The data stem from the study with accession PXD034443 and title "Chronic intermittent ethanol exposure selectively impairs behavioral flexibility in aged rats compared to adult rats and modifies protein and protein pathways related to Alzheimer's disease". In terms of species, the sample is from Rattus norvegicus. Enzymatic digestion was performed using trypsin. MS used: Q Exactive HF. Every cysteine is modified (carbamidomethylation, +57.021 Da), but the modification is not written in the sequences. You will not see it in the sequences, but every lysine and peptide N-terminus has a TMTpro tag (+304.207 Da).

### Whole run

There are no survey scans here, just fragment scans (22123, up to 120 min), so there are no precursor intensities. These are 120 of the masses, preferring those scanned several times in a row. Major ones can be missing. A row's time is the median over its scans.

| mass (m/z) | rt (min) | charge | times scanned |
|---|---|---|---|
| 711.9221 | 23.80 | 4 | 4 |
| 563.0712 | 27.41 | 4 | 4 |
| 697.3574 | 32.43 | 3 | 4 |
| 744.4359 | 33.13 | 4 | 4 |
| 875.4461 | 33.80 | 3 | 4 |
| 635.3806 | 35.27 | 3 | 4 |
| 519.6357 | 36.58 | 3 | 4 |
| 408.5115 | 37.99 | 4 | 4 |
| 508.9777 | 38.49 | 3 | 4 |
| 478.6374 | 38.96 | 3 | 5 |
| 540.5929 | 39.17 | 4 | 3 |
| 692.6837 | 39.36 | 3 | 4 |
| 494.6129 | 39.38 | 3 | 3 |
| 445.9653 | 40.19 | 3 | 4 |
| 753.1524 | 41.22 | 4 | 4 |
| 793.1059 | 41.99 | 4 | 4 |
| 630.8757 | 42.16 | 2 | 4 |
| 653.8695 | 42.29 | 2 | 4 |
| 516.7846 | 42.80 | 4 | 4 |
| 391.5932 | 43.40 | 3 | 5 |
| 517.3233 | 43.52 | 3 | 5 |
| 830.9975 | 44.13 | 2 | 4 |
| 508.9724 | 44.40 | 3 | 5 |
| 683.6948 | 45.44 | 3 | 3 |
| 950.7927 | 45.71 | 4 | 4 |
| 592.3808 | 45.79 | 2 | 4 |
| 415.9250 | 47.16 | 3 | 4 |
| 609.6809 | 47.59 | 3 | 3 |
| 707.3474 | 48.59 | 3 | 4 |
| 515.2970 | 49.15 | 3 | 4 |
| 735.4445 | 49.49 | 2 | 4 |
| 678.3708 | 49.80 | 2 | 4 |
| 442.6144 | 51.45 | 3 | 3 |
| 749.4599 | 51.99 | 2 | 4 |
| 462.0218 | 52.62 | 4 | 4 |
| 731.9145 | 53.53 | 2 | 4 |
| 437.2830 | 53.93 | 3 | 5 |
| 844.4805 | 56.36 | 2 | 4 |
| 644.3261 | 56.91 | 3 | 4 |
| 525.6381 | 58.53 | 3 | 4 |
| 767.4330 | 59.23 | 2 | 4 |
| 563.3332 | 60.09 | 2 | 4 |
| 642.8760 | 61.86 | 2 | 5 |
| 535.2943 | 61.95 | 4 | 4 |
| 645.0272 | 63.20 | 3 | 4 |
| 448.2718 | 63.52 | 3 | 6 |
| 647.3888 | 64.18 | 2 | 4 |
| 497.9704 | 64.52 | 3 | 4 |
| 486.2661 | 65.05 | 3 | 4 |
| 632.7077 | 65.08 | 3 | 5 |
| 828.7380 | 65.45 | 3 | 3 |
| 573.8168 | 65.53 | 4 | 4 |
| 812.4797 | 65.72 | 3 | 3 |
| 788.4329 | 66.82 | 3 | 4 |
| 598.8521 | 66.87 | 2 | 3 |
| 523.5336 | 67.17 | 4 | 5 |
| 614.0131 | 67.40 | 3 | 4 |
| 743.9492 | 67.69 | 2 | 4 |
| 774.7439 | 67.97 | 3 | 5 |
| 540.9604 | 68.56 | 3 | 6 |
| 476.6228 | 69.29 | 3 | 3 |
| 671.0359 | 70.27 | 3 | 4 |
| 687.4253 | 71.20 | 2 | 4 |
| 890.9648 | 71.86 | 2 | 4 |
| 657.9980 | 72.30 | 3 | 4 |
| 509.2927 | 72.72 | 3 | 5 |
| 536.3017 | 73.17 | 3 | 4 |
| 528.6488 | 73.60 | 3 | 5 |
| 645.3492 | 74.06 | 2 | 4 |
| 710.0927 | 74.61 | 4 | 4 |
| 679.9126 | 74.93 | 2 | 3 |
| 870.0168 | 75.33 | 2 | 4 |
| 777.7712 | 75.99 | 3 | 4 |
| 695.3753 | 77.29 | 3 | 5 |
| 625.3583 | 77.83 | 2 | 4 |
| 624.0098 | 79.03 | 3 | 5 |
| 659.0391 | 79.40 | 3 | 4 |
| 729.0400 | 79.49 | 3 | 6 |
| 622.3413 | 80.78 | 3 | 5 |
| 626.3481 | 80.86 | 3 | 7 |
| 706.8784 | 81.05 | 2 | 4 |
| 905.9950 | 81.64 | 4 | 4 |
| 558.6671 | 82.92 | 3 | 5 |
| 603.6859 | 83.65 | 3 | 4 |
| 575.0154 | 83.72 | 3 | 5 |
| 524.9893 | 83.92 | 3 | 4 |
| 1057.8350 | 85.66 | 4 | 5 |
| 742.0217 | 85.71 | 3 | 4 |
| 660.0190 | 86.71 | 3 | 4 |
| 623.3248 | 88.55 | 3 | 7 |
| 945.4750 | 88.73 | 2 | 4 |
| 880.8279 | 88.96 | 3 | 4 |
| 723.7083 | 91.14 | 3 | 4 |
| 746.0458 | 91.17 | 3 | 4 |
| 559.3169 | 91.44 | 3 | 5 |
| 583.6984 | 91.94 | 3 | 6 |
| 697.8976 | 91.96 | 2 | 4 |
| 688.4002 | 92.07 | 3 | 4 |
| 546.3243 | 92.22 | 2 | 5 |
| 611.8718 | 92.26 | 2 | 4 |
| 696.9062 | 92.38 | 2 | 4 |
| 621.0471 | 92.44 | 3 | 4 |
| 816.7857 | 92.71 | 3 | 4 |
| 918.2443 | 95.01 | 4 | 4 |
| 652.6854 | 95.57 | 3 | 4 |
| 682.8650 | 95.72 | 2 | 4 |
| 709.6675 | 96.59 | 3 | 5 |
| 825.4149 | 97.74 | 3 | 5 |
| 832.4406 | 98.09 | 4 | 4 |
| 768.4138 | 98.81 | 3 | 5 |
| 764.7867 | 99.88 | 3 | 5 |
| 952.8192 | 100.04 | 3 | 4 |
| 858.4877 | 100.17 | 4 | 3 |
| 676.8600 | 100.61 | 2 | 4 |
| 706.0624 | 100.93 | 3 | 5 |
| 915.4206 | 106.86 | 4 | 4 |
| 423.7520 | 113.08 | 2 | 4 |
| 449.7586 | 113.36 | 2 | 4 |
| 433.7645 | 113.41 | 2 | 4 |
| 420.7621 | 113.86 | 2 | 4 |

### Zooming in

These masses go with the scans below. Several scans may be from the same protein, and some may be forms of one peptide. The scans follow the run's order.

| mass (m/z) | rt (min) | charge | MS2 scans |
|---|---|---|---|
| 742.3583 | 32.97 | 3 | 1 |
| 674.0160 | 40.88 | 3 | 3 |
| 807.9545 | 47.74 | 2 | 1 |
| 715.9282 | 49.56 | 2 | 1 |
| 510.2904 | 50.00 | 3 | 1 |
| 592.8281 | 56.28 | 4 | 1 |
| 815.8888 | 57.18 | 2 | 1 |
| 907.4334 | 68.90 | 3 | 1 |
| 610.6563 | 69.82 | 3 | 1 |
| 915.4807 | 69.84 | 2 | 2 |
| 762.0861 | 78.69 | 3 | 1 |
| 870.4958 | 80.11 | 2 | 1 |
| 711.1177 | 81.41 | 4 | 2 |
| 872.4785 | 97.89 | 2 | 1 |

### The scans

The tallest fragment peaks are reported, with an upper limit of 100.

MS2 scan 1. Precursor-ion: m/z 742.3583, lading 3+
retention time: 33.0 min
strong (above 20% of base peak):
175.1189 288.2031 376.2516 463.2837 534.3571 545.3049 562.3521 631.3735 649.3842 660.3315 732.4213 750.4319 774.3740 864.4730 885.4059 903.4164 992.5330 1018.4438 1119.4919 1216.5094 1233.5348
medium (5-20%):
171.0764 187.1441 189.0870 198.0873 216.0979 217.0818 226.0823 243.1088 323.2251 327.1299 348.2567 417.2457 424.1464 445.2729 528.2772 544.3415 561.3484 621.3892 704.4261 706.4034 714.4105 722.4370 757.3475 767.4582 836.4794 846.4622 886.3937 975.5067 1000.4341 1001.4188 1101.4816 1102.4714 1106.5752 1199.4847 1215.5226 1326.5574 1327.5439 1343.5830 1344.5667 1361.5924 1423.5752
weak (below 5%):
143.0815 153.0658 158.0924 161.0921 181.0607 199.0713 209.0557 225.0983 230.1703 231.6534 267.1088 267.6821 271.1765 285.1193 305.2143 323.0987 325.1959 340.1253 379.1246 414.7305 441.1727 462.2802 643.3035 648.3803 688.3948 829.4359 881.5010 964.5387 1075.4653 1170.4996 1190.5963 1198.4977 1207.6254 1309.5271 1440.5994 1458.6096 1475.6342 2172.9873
Marked peaks: y1-NH3 = 158.0924 | int ST-CO = 161.0921 | int ST-H2O = 171.0764 | y1 = 175.1189 | int ST = 189.0870 | int TN-H2O = 198.0873 | int TD-H2O = 199.0713 | int TN = 216.0979 | int TD = 217.0818 | int NQ = 243.1088 | y2-NH3 = 271.1765 | y2 = 288.2031 | cleaved tag = 305.2143 | a1 = 348.2567 | b1 = 376.2516 | y3 = 417.2457 | b2-H2O = 445.2729 | b2 = 463.2837 | y4-NH3 = 528.2772 | a3 = 534.3571 | b3-H2O = 544.3415 | y4 = 545.3049 | b3 = 562.3521 | a4 = 621.3892 | b4-H2O = 631.3735 | y5-NH3 = 643.3035 | b4 = 649.3842 | y5 = 660.3315 | a5 = 722.4370 | b5-H2O = 732.4213 | b5 = 750.4319 | y6-NH3 = 757.3475 | y6 = 774.3740 | a6 = 836.4794 | b6-H2O = 846.4622 | b6 = 864.4730 | y7-H2O = 885.4059 | y7-NH3 = 886.3937 | y7 = 903.4164 | a7 = 964.5387 | b7-NH3 = 975.5067 | b7 = 992.5330 | y8-H2O = 1000.4341 | y8-NH3 = 1001.4188 | y8 = 1018.4438 | y9-H2O = 1101.4816 | y9-NH3 = 1102.4714 | b8 = 1106.5752 | y9 = 1119.4919 | b9-NH3 = 1190.5963 | b9 = 1207.6254 | y10-H2O = 1215.5226 | y10-NH3 = 1216.5094 | y10 = 1233.5348 | y11-H2O = 1343.5830 | y11-NH3 = 1344.5667 | y11 = 1361.5924 | y12-NH3 = 1458.6096 | y12 = 1475.6342
Putative peptide: ASVSTNQNTDENDQELR (prob. 0.99)
Source protein: Tankyrase 1 binding protein 1 (Tnks1bp1, D3ZF26)

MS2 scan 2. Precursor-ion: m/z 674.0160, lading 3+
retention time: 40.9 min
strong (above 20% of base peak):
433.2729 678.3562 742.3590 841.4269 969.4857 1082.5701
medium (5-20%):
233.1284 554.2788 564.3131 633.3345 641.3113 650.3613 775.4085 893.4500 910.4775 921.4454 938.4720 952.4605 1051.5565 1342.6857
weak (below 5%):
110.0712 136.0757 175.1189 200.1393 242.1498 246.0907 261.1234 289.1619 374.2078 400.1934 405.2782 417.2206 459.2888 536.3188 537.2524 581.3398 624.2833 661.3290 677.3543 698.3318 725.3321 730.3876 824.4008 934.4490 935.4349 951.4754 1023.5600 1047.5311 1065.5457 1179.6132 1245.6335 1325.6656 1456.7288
Marked peaks: Imm-H = 110.0712 | Imm-Y = 136.0757 | y1 = 175.1189 | int PY-CO = 233.1284 | int IQ = 242.1498 | int MN = 246.0907 | int PY = 261.1234 | y2 = 289.1619 | int PYI = 374.2078 | y3-NH3 = 400.1934 | a1 = 405.2782 | y3 = 417.2206 | b1 = 433.2729 | a2 = 536.3188 | y4-NH3 = 537.2524 | y4 = 554.2788 | b2 = 564.3131 | y5-NH3 = 624.2833 | y5 = 641.3113 | a3 = 650.3613 | b3-NH3 = 661.3290 | b3 = 678.3562 | y6-NH3 = 725.3321 | y6 = 742.3590 | b4 = 775.4085 | y7-NH3 = 824.4008 | y7 = 841.4269 | a5 = 910.4775 | b5-NH3 = 921.4454 | b5 = 938.4720 | y8-H2O = 951.4754 | y8-NH3 = 952.4605 | y8 = 969.4857 | a6 = 1023.5600 | b6 = 1051.5565 | y9-NH3 = 1065.5457 | y9 = 1082.5701 | b7 = 1179.6132 | y10 = 1245.6335 | y11-NH3 = 1325.6656 | y11 = 1342.6857 | y12 = 1456.7288
Putative peptide: QMNPYIQVTSHQNR (prob. 0.99)
Source protein: Ubiquitin-like modifier-activating enzyme 1 (Uba1, Q5U300)

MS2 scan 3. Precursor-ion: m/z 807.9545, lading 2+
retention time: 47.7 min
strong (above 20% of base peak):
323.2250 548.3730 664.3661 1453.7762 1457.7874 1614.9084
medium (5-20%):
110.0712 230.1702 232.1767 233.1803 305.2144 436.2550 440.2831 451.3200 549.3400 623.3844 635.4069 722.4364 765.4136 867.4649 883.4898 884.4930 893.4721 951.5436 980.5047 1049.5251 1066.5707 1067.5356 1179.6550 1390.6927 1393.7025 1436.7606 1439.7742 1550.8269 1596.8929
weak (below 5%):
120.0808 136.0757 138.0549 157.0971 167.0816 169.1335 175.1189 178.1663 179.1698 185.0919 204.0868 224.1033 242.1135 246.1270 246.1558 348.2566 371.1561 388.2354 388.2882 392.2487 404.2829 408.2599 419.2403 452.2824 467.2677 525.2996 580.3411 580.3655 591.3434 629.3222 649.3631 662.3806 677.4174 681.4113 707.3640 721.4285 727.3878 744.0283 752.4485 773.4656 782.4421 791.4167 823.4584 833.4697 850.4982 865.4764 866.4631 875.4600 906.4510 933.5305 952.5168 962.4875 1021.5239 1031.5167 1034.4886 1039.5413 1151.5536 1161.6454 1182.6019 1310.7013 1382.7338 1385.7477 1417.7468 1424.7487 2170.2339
Marked peaks: cleaved tag = 305.2144 | a1 = 408.2599 | b1 = 436.2550 | y1 = 451.3200 | y6-H2O++ = 467.2677 | y2 = 548.3730 | b2 = 549.3400 | y3 = 635.4069 | b3 = 664.3661 | y4 = 722.4364 | b4 = 765.4136 | y5-NH3 = 833.4697 | y5 = 850.4982 | a5 = 865.4764 | b5-H2O = 875.4600 | b5 = 893.4721 | y6-H2O = 933.5305 | y6 = 951.5436 | b6-H2O = 962.4875 | b6 = 980.5047 | a7 = 1039.5413 | b7-H2O = 1049.5251 | y7 = 1066.5707 | b7 = 1067.5356 | y8-H2O = 1161.6454 | y8 = 1179.6550 | p = 1614.9084
Putative peptide: MLDTQSSPK (prob. 0.99)
Source protein: ARFGEF family member 3 (Arfgef3, A0A8I5ZMK5)

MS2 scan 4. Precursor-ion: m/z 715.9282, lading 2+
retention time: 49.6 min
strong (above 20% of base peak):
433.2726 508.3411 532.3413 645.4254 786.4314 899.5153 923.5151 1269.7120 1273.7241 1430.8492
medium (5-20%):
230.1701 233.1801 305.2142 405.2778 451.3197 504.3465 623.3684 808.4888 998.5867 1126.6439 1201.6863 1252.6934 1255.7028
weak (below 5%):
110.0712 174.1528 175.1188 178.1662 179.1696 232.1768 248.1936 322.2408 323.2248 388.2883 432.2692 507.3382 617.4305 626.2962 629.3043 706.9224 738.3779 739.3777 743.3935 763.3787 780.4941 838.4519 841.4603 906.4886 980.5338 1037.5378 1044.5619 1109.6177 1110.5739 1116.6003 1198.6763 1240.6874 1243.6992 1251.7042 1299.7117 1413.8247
Marked peaks: cleaved tag = 305.2142 | a1 = 405.2778 | b1 = 433.2726 | y1 = 451.3197 | a2 = 504.3465 | y2 = 508.3411 | b2 = 532.3413 | a3 = 617.4305 | y3 = 623.3684 | b3 = 645.4254 | p-H2O++ = 706.9224 | a4 = 780.4941 | y4 = 786.4314 | b4 = 808.4888 | y5 = 899.5153 | b5-NH3 = 906.4886 | b5 = 923.5151 | b6 = 980.5338 | y6 = 998.5867 | p = 1430.8492
Putative peptide: QVLYDGK (prob. 0.99)
Source protein: Neurobeachin (Nbea, A0A8I6AP41)

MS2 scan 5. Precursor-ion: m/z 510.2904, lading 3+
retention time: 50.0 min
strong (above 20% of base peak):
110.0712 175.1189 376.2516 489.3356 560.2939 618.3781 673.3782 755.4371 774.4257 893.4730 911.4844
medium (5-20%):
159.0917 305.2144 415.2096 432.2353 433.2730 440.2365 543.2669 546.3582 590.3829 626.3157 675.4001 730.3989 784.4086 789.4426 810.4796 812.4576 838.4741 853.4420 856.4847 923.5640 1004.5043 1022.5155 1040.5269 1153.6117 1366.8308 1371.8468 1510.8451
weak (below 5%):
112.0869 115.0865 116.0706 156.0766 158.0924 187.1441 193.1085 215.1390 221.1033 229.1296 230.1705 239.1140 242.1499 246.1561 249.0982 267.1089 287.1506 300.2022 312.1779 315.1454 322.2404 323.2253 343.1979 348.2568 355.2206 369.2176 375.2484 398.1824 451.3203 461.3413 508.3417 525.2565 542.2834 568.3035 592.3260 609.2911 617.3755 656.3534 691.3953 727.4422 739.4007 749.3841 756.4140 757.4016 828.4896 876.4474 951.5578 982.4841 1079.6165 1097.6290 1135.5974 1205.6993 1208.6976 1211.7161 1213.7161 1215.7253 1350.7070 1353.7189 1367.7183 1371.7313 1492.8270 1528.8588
Marked peaks: Imm-H = 110.0712 | Imm-R-NH3 = 112.0869 | y1-NH3 = 158.0924 | Imm-W = 159.0917 | y1 = 175.1189 | int TL-CO = 187.1441 | int TL = 215.1390 | int HT-H2O = 221.1033 | y2-NH3 = 229.1296 | int HT = 239.1140 | int LQ = 242.1499 | y2 = 246.1561 | int EH-H2O = 249.0982 | int EH = 267.1089 | int QW-CO = 287.1506 | cleaved tag = 305.2144 | int QW = 315.1454 | int TLQ = 343.1979 | a1 = 348.2568 | b4-H2O++ = 369.2176 | b1 = 376.2516 | y3-NH3 = 415.2096 | y3 = 432.2353 | a2 = 461.3413 | b2 = 489.3356 | y4-H2O = 542.2834 | y4-NH3 = 543.2669 | y4 = 560.2939 | y9-H2O++ = 568.3035 | a3 = 590.3829 | b3 = 618.3781 | y5-NH3 = 656.3534 | y5 = 673.3782 | a4 = 727.4422 | b4 = 755.4371 | y6-H2O = 756.4140 | y6-NH3 = 757.4016 | y6 = 774.4257 | a5 = 828.4896 | b5-H2O = 838.4741 | b5 = 856.4847 | y7-H2O = 893.4730 | y7 = 911.4844 | b6-H2O = 951.5578 | y8-H2O = 1022.5155 | y8 = 1040.5269 | b7-H2O = 1079.6165 | b7 = 1097.6290 | y9-H2O = 1135.5974 | y9 = 1153.6117 | p = 1528.8588
Putative peptide: AIEHTLQWAR (prob. 0.99)
Source protein: Ubiquitin-like modifier-activating enzyme 1 (Uba1, Q5U300)

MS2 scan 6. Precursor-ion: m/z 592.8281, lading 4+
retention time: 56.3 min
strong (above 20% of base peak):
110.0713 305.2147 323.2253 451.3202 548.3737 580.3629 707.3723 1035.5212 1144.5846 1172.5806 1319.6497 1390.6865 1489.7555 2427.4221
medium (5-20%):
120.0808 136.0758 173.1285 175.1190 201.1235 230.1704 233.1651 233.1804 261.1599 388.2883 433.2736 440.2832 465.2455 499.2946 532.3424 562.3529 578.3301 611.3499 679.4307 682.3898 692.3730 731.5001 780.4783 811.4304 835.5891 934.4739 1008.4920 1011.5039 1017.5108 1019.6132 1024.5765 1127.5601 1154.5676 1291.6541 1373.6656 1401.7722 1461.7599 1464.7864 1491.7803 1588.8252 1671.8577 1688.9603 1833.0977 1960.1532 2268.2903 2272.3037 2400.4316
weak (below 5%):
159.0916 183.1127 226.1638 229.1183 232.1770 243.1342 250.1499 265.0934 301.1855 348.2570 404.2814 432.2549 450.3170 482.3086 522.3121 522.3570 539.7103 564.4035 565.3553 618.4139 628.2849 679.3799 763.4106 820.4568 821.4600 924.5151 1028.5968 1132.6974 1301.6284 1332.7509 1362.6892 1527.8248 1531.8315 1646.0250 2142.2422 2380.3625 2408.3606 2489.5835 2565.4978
Marked peaks: Imm-H = 110.0713 | Imm-F = 120.0808 | int VT-CO = 173.1285 | int VT-H2O = 183.1127 | int VT = 201.1235 | y1++ = 226.1638 | int VE = 229.1183 | cleaved tag = 305.2147 | b1 = 433.2736 | y1 = 451.3202 | b2 = 532.3424 | y2-H2O = 562.3529 | y2 = 580.3629 | y3 = 679.4307 | b3 = 692.3730 | b4 = 763.4106 | y4 = 780.4783 | b6 = 934.4739 | b7-H2O = 1017.5108 | b7 = 1035.5212 | a8 = 1144.5846 | b8-H2O = 1154.5676 | b8 = 1172.5806 | a9 = 1291.6541 | b9-H2O = 1301.6284 | b9 = 1319.6497 | a10 = 1362.6892 | b10-NH3 = 1373.6656 | b10 = 1390.6865 | a11 = 1461.7599 | b11 = 1489.7555 | y11-NH3 = 1531.8315 | b12 = 1588.8252 | b13-H2O = 1671.8577
Putative peptide: QVCAGNTHFAVVTVEK (prob. 0.99)
Source protein: Serine/threonine-protein kinase Nek9 (Nek9, A0A8I6AQL7)

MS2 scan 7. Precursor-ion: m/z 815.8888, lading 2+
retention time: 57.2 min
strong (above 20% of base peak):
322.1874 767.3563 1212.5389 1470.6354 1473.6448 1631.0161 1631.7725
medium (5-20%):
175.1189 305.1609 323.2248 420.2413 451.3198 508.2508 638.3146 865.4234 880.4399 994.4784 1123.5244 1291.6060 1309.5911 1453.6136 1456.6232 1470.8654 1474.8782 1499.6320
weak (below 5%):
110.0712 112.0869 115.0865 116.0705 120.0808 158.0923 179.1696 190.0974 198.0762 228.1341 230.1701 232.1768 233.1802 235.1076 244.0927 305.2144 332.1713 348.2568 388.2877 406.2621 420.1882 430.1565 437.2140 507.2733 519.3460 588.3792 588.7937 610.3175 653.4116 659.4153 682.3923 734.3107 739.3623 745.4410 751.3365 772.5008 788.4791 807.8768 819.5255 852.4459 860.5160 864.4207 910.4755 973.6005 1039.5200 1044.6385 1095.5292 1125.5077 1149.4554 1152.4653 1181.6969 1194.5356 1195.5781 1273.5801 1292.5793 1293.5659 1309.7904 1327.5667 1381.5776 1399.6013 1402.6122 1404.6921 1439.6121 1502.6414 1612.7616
Marked peaks: Imm-R-NH3 = 112.0869 | Imm-F = 120.0808 | y1-NH3 = 158.0923 | y1 = 175.1189 | y2-NH3 = 305.1609 | cleaved tag = 305.2144 | y2 = 322.1874 | y3-NH3 = 420.1882 | b1 = 420.2413 | int NEAD = 430.1565 | y3 = 437.2140 | b2 = 507.2733 | y4 = 508.2508 | a3 = 610.3175 | b3 = 638.3146 | y6-NH3 = 734.3107 | a4 = 739.3623 | y6 = 751.3365 | b4 = 767.3563 | a5 = 852.4459 | y7 = 864.4207 | b5 = 880.4399 | b6 = 994.4784 | a7 = 1095.5292 | b7 = 1123.5244 | b9 = 1309.5911
Putative peptide: DSMEINEADFR (prob. 0.99)
Source protein: ARFGEF family member 3 (Arfgef3, A0A8I5ZMK5)

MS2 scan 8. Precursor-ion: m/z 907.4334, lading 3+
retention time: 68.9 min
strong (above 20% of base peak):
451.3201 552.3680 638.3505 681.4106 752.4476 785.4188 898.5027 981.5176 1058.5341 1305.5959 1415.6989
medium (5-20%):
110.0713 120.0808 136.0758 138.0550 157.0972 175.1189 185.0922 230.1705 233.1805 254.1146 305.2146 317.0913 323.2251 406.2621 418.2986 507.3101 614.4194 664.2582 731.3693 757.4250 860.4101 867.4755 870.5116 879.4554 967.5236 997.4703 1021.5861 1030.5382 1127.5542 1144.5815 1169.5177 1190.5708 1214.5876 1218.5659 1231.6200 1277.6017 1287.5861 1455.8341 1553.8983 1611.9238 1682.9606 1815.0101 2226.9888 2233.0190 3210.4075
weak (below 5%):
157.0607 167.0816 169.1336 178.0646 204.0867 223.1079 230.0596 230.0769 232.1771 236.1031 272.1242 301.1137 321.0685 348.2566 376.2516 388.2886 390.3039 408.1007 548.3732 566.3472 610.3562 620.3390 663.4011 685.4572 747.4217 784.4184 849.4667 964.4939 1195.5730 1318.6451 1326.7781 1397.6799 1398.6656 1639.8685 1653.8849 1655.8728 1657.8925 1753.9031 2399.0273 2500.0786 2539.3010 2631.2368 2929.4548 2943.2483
Marked peaks: Imm-F = 120.0808 | Imm-Y = 136.0758 | int SP-CO = 157.0972 | int SP-H2O = 167.0816 | int SP = 185.0922 | int ND = 230.0769 | int SPS-H2O = 254.1146 | int SPS = 272.1242 | int NDA = 301.1137 | cleaved tag = 305.2146 | int CC = 321.0685 | b1 = 406.2621 | int CCS = 408.1007 | y1 = 451.3201 | b2 = 507.3101 | y2 = 552.3680 | a3 = 610.3562 | b3-H2O = 620.3390 | b3 = 638.3505 | y3-H2O = 663.4011 | int PSSYND = 664.2582 | y3 = 681.4106 | y4 = 752.4476 | a4 = 757.4250 | b4 = 785.4188 | y5-H2O = 849.4667 | y5 = 867.4755 | a5 = 870.5116 | b5 = 898.5027 | y6-NH3 = 964.4939 | y6 = 981.5176 | a6 = 1030.5382 | b6 = 1058.5341 | y7-NH3 = 1127.5542 | y7 = 1144.5815 | a7 = 1190.5708 | y8-NH3 = 1214.5876 | b7 = 1218.5659 | y8 = 1231.6200 | a8 = 1277.6017 | b8-H2O = 1287.5861 | b8 = 1305.5959 | y9 = 1318.6451 | y10-H2O = 1397.6799 | y10-NH3 = 1398.6656 | y10 = 1415.6989
Putative peptide: TTMFICCSPSSYNDAETK (prob. 0.99)
Source protein: Kinesin heavy chain isoform 5A (Kif5a, Q6QLM7)

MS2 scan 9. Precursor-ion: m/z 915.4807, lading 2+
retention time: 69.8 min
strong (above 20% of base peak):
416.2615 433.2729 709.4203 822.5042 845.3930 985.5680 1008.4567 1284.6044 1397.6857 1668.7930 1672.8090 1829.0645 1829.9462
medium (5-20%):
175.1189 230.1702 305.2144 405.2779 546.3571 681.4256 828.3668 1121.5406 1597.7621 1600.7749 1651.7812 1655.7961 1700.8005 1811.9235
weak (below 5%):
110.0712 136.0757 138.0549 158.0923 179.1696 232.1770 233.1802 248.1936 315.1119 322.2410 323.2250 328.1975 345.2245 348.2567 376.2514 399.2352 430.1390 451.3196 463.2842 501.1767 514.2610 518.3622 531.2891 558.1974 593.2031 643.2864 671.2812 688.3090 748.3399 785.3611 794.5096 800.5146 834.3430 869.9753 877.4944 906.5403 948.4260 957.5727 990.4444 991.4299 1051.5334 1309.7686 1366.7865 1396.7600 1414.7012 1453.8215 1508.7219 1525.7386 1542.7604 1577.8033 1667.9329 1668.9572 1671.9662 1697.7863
Marked peaks: Imm-Y = 136.0757 | y1-NH3 = 158.0923 | y1 = 175.1189 | cleaved tag = 305.2144 | int PGC = 315.1119 | y3-NH3 = 328.1975 | y3 = 345.2245 | y4-NH3 = 399.2352 | a1 = 405.2779 | y4 = 416.2615 | int PGCD = 430.1390 | b1 = 433.2729 | int PGCDA = 501.1767 | y5-NH3 = 514.2610 | a2 = 518.3622 | y5 = 531.2891 | b2 = 546.3571 | int PGCDAG = 558.1974 | a3 = 681.4256 | b3 = 709.4203 | y7 = 748.3399 | a4 = 794.5096 | b4 = 822.5042 | y8-NH3 = 828.3668 | y8 = 845.3930 | a5 = 957.5727 | b5 = 985.5680 | y9-H2O = 990.4444 | y9-NH3 = 991.4299 | y9 = 1008.4567 | y10 = 1121.5406 | y11 = 1284.6044 | y12 = 1397.6857 | b9 = 1414.7012 | b11-NH3 = 1525.7386 | b11 = 1542.7604 | p = 1829.9462
Putative peptide: QLYIYPGCDAGIR (prob. 0.99)
Source protein: Neurobeachin (Nbea, A0A8I6AP41)

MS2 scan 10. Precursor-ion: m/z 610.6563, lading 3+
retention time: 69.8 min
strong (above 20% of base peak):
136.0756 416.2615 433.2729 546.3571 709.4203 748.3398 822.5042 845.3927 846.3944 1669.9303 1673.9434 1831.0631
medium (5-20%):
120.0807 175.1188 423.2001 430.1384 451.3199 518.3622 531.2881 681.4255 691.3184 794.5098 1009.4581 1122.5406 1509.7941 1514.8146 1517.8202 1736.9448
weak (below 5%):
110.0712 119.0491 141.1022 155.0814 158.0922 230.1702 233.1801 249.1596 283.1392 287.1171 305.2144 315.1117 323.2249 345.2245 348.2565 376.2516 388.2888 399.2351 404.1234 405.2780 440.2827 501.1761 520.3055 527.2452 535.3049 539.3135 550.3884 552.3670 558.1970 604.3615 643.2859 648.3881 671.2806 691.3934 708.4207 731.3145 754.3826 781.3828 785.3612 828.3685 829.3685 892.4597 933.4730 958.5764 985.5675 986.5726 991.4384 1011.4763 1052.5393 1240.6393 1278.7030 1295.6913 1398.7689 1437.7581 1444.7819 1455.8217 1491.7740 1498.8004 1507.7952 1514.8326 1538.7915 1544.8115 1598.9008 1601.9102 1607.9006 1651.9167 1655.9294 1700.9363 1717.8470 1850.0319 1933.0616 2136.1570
Same neutral mass as scan 9, in a different charge state and at about the same time. Recurring here: scan 9's b4, b5, y1, y3, y4, y5, y7 and y8.
Marked peaks: Imm-Y = 136.0756 | int PG = 155.0814 | y1-NH3 = 158.0922 | y1 = 175.1188 | cleaved tag = 305.2144 | int PGC = 315.1117 | y3 = 345.2245 | y4-NH3 = 399.2351 | int GCDA = 404.1234 | a1 = 405.2780 | y4 = 416.2615 | y8++ = 423.2001 | int PGCD = 430.1384 | b1 = 433.2729 | int PGCDA = 501.1761 | a2 = 518.3622 | y5 = 531.2881 | b2 = 546.3571 | int PGCDAG = 558.1970 | a3 = 681.4255 | y6 = 691.3184 | b3 = 709.4203 | y7-NH3 = 731.3145 | y7 = 748.3398 | a4 = 794.5098 | b4 = 822.5042 | y8-NH3 = 828.3685 | y8 = 845.3927 | b5 = 985.5675 | y9-NH3 = 991.4384
Putative peptide: QLYIYPGCDAGIR (prob. 0.99)
Source protein: Neurobeachin (Nbea, A0A8I6AP41)

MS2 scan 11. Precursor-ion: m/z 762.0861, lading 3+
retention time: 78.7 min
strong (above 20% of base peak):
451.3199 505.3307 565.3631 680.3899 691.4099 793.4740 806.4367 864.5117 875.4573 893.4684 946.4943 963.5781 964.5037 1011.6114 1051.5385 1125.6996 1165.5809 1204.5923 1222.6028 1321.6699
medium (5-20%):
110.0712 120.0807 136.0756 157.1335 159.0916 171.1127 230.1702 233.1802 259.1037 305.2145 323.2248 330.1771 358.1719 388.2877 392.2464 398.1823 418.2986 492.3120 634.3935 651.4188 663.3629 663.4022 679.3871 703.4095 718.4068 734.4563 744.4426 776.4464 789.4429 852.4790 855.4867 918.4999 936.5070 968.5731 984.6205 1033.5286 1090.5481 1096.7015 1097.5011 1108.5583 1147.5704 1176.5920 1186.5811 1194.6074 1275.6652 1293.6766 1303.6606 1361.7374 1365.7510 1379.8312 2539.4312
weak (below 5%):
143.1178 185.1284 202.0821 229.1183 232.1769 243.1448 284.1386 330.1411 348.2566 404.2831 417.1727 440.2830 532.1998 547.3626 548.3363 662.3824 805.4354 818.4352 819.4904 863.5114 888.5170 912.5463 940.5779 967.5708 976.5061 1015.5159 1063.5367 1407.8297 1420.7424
Marked peaks: int VA-CO = 143.1178 | int AI-CO = 157.1335 | Imm-W = 159.0916 | int VA = 171.1127 | int AI = 185.1284 | int SGG = 202.0821 | int ID = 229.1183 | int SGGG = 259.1037 | cleaved tag = 305.2145 | b1 = 392.2464 | y1 = 451.3199 | b2 = 505.3307 | y2-NH3 = 548.3363 | y2 = 565.3631 | y3-H2O = 662.3824 | y3-NH3 = 663.3629 | y3 = 680.3899 | b3 = 691.4099 | y4-NH3 = 776.4464 | y4 = 793.4740 | b4 = 806.4367 | y5 = 864.5117 | b5-H2O = 875.4573 | b5 = 893.4684 | a6 = 936.5070 | b6-H2O = 946.4943 | y6 = 963.5781 | b6 = 964.5037 | b7-H2O = 1033.5286 | b7 = 1051.5385 | b8-H2O = 1090.5481 | b8 = 1108.5583 | b9-H2O = 1147.5704 | b9 = 1165.5809 | a10 = 1194.6074 | b10-H2O = 1204.5923 | b10 = 1222.6028 | a11 = 1293.6766 | b11-H2O = 1303.6606 | b11 = 1321.6699 | b12 = 1420.7424
Putative peptide: SLWDSASGGGVVAIDNK (prob. 0.99)
Source protein: TSC22 domain family, member 2 (Tsc22d2, D3ZDW3)

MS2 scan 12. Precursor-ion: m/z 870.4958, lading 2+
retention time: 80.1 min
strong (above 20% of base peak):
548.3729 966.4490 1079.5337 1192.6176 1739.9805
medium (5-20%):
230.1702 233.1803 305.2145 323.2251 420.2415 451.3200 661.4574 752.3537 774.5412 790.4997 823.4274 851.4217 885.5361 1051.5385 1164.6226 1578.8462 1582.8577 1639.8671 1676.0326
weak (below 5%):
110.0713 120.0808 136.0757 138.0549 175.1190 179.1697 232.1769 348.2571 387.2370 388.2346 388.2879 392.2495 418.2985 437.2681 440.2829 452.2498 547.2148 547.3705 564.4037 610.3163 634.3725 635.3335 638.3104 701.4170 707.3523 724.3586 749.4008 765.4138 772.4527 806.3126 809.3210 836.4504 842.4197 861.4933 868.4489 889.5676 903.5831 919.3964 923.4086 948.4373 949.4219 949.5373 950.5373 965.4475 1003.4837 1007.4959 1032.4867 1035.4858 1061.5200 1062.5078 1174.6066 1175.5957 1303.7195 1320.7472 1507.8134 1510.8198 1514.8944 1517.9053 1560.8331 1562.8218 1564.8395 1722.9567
Marked peaks: nothing assigned
Putative peptide: no peptide assigned

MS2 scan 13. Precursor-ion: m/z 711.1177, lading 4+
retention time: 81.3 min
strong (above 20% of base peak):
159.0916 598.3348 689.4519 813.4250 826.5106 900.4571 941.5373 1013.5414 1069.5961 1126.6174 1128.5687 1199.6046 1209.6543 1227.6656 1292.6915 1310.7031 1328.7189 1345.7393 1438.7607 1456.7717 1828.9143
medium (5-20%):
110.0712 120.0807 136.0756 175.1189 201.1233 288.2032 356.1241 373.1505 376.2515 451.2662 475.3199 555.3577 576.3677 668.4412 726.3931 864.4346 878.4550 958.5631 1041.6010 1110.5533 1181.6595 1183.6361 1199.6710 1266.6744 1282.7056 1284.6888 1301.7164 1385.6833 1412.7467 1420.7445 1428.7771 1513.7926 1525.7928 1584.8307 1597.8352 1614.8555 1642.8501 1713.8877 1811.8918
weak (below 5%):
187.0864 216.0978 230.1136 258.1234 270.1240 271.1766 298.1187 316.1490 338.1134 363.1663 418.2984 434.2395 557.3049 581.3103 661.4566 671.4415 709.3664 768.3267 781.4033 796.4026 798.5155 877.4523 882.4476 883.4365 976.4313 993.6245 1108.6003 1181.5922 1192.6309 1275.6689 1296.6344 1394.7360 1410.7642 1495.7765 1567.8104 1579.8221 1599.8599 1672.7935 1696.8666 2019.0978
Marked peaks: Imm-H = 110.0712 | Imm-F = 120.0807 | Imm-Y = 136.0756 | Imm-W = 159.0916 | y1 = 175.1189 | int VT = 201.1233 | int SQ = 216.0978 | int TQ = 230.1136 | int WA = 258.1234 | y2-NH3 = 271.1766 | y2 = 288.2032 | int DLS = 316.1490 | int SQF = 363.1663 | int WAD = 373.1505 | b1 = 376.2515 | y3-NH3 = 434.2395 | y3 = 451.2662 | b2 = 475.3199 | b3 = 576.3677 | y4-NH3 = 581.3103 | y4 = 598.3348 | a4 = 661.4566 | b4-H2O = 671.4415 | b4 = 689.4519 | y5-NH3 = 709.3664 | y5 = 726.3931 | y6-NH3 = 796.4026 | a5 = 798.5155 | y6 = 813.4250 | b5 = 826.5106 | y7-H2O = 882.4476 | y7-NH3 = 883.4365 | y7 = 900.4571 | b6 = 941.5373 | y8 = 1013.5414 | a7 = 1041.6010 | b7 = 1069.5961 | b8-H2O = 1108.6003 | y9-H2O = 1110.5533 | b8 = 1126.6174 | y9 = 1128.5687 | y10-H2O = 1181.5922 | y10 = 1199.6046 | a9 = 1199.6710 | b9-H2O = 1209.6543 | b9 = 1227.6656 | b10-H2O = 1310.7031 | b10 = 1328.7189 | y11 = 1385.6833 | a11 = 1428.7771 | b11-H2O = 1438.7607 | b11 = 1456.7717 | a12 = 1614.8555 | b12 = 1642.8501 | b13-NH3 = 1696.8666 | b13 = 1713.8877 | b14-NH3 = 1811.8918 | b14 = 1828.9143
Putative peptide: AVTLHDQGTTQWADLSSQFYLR (prob. 0.99)
Source protein: Ubiquitin-like modifier-activating enzyme 1 (Uba1, Q5U300)

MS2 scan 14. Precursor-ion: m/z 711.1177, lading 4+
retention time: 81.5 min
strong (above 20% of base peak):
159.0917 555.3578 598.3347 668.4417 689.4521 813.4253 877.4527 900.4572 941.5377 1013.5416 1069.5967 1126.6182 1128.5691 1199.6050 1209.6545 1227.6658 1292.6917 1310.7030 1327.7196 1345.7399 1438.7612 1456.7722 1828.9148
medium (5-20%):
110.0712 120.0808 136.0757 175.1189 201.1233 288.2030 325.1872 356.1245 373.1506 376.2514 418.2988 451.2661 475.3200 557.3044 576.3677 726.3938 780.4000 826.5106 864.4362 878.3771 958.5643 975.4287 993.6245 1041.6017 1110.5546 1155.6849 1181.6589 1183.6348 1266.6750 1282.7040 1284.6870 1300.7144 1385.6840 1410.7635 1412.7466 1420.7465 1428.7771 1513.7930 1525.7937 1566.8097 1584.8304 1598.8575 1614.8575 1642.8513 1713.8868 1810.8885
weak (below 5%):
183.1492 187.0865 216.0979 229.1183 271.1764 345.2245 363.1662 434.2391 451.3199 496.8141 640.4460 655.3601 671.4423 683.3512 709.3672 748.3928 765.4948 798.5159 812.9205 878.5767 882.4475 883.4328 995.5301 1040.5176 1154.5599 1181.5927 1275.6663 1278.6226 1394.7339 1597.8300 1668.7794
The same precursor as scan 13 and at about the same time. The peaks in common include that scan's y4, y5, y6, y7, y8, y9, y10 and y11.
Marked peaks: Imm-H = 110.0712 | Imm-F = 120.0808 | Imm-Y = 136.0757 | Imm-W = 159.0917 | y1 = 175.1189 | int VT = 201.1233 | int SQ = 216.0979 | int DL = 229.1183 | y2-NH3 = 271.1764 | y2 = 288.2030 | int SQF = 363.1662 | int WAD = 373.1506 | b1 = 376.2514 | y3-NH3 = 434.2391 | y3 = 451.2661 | b2 = 475.3200 | b3 = 576.3677 | y4 = 598.3347 | b4-H2O = 671.4423 | b4 = 689.4521 | y5-NH3 = 709.3672 | y5 = 726.3938 | a5 = 798.5159 | b12-H2O++ = 812.9205 | y6 = 813.4253 | b5 = 826.5106 | y7-H2O = 882.4475 | y7-NH3 = 883.4328 | y7 = 900.4572 | b6 = 941.5377 | y8-H2O = 995.5301 | y8 = 1013.5416 | a7 = 1041.6017 | b7 = 1069.5967 | y9-H2O = 1110.5546 | b8 = 1126.6182 | y9 = 1128.5691 | y10-H2O = 1181.5927 | y10 = 1199.6050 | b9-H2O = 1209.6545 | b9 = 1227.6658 | b10-H2O = 1310.7030 | y11 = 1385.6840 | a11 = 1428.7771 | b11-H2O = 1438.7612 | b11 = 1456.7722 | a12 = 1614.8575 | b12 = 1642.8513 | b13 = 1713.8868 | b14-H2O = 1810.8885 | b14 = 1828.9148
Putative peptide: AVTLHDQGTTQWADLSSQFYLR (prob. 0.99)
Source protein: Ubiquitin-like modifier-activating enzyme 1 (Uba1, Q5U300)

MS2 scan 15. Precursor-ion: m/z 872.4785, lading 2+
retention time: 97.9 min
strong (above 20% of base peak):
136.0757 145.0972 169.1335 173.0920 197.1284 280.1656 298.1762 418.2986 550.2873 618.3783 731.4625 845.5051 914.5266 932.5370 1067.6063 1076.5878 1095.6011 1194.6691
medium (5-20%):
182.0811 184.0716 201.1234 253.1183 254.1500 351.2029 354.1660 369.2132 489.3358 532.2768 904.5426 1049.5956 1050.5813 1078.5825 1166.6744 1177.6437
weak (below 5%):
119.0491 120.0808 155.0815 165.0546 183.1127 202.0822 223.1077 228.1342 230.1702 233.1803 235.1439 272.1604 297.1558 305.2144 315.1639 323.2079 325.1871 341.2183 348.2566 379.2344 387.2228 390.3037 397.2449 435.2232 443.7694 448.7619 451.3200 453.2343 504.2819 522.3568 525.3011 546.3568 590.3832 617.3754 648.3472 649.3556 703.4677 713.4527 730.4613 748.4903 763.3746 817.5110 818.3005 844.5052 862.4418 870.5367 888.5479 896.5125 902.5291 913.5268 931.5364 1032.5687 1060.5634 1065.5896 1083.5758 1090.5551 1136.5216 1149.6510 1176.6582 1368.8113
Marked peaks: Imm-Y = 136.0757 | int TA-CO = 145.0972 | int TA-H2O = 155.0815 | int VP-CO = 169.1335 | int TA = 173.0920 | y1 = 182.0811 | int VT-H2O = 183.1127 | int NS-H2O = 184.0716 | int VP = 197.1284 | int VT = 201.1234 | int NS = 202.0822 | int LN = 228.1342 | y2 = 253.1183 | int VTA-H2O = 254.1500 | int VTA = 272.1604 | int PVT-H2O = 280.1656 | int LNS-H2O = 297.1558 | int PVT = 298.1762 | cleaved tag = 305.2144 | int LNS = 315.1639 | y3 = 354.1660 | int PVTA = 369.2132 | a1 = 390.3037 | int VPVT = 397.2449 | b1 = 418.2986 | y4-H2O = 435.2232 | y4 = 453.2343 | b2 = 489.3358 | y5-H2O = 532.2768 | y5 = 550.2873 | a3 = 590.3832 | b3 = 618.3783 | y6 = 649.3556 | a4 = 703.4677 | b4-H2O = 713.4527 | b4 = 731.4625 | a5 = 817.5110 | b5 = 845.5051 | a6 = 904.5426 | b6-H2O = 914.5266 | b6 = 932.5370 | a7 = 1067.6063 | b7-NH3 = 1078.5825 | b7 = 1095.6011 | a8 = 1166.6744 | b8-H2O = 1176.6582 | b8-NH3 = 1177.6437 | b8 = 1194.6691
Putative peptide: LAELNSYVPVTAY (prob. 0.99)
Source protein: Ubiquitin-like modifier-activating enzyme 1 (Uba1, Q5U300)

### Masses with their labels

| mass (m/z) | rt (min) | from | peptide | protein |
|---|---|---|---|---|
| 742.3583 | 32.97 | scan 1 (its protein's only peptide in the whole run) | ASVSTNQNTDENDQELR | Tnks1bp1 (rests on one peptide) |
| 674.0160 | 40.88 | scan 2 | QMNPYIQVTSHQNR | Uba1 |
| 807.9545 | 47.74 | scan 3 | MLDTQSSPK | Arfgef3 |
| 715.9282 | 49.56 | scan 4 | QVLYDGK | Nbea |
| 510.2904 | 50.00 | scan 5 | AIEHTLQWAR | Uba1 |
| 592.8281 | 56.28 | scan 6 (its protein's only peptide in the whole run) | QVCAGNTHFAVVTVEK | Nek9 (rests on one peptide) |
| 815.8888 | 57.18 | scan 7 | DSMEINEADFR | Arfgef3 |
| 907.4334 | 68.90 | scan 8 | TTMFICCSPSSYNDAETK | Kif5a |
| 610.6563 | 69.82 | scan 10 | QLYIYPGCDAGIR | Nbea |
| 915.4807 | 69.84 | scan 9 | QLYIYPGCDAGIR | Nbea |
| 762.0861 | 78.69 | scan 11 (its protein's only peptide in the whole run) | SLWDSASGGGVVAIDNK | Tsc22d2 (rests on one peptide) |
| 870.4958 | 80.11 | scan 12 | unlabelled | - |
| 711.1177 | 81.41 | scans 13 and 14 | AVTLHDQGTTQWADLSSQFYLR | Uba1 |
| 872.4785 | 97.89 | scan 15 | LAELNSYVPVTAY | Uba1 |

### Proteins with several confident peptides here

- Scans 2, 5, 13, 14 and 15: 4 peptides of Ubiquitin-like modifier-activating enzyme 1 (Uba1, Q5U300). These scans cover residues 98-119, 135-147, 538-551 and 640-649 of its 1058 residues.
- Scans 3 and 7: 2 peptides of ARFGEF family member 3 (Arfgef3, A0A8I5ZMK5). These scans cover residues 470-480 and 1666-1674 of its 2171 residues.
- Scans 4, 9 and 10: 2 peptides of Neurobeachin (Nbea, A0A8I6AP41). These scans cover residues 424-430 and 2906-2918 of its 2956 residues.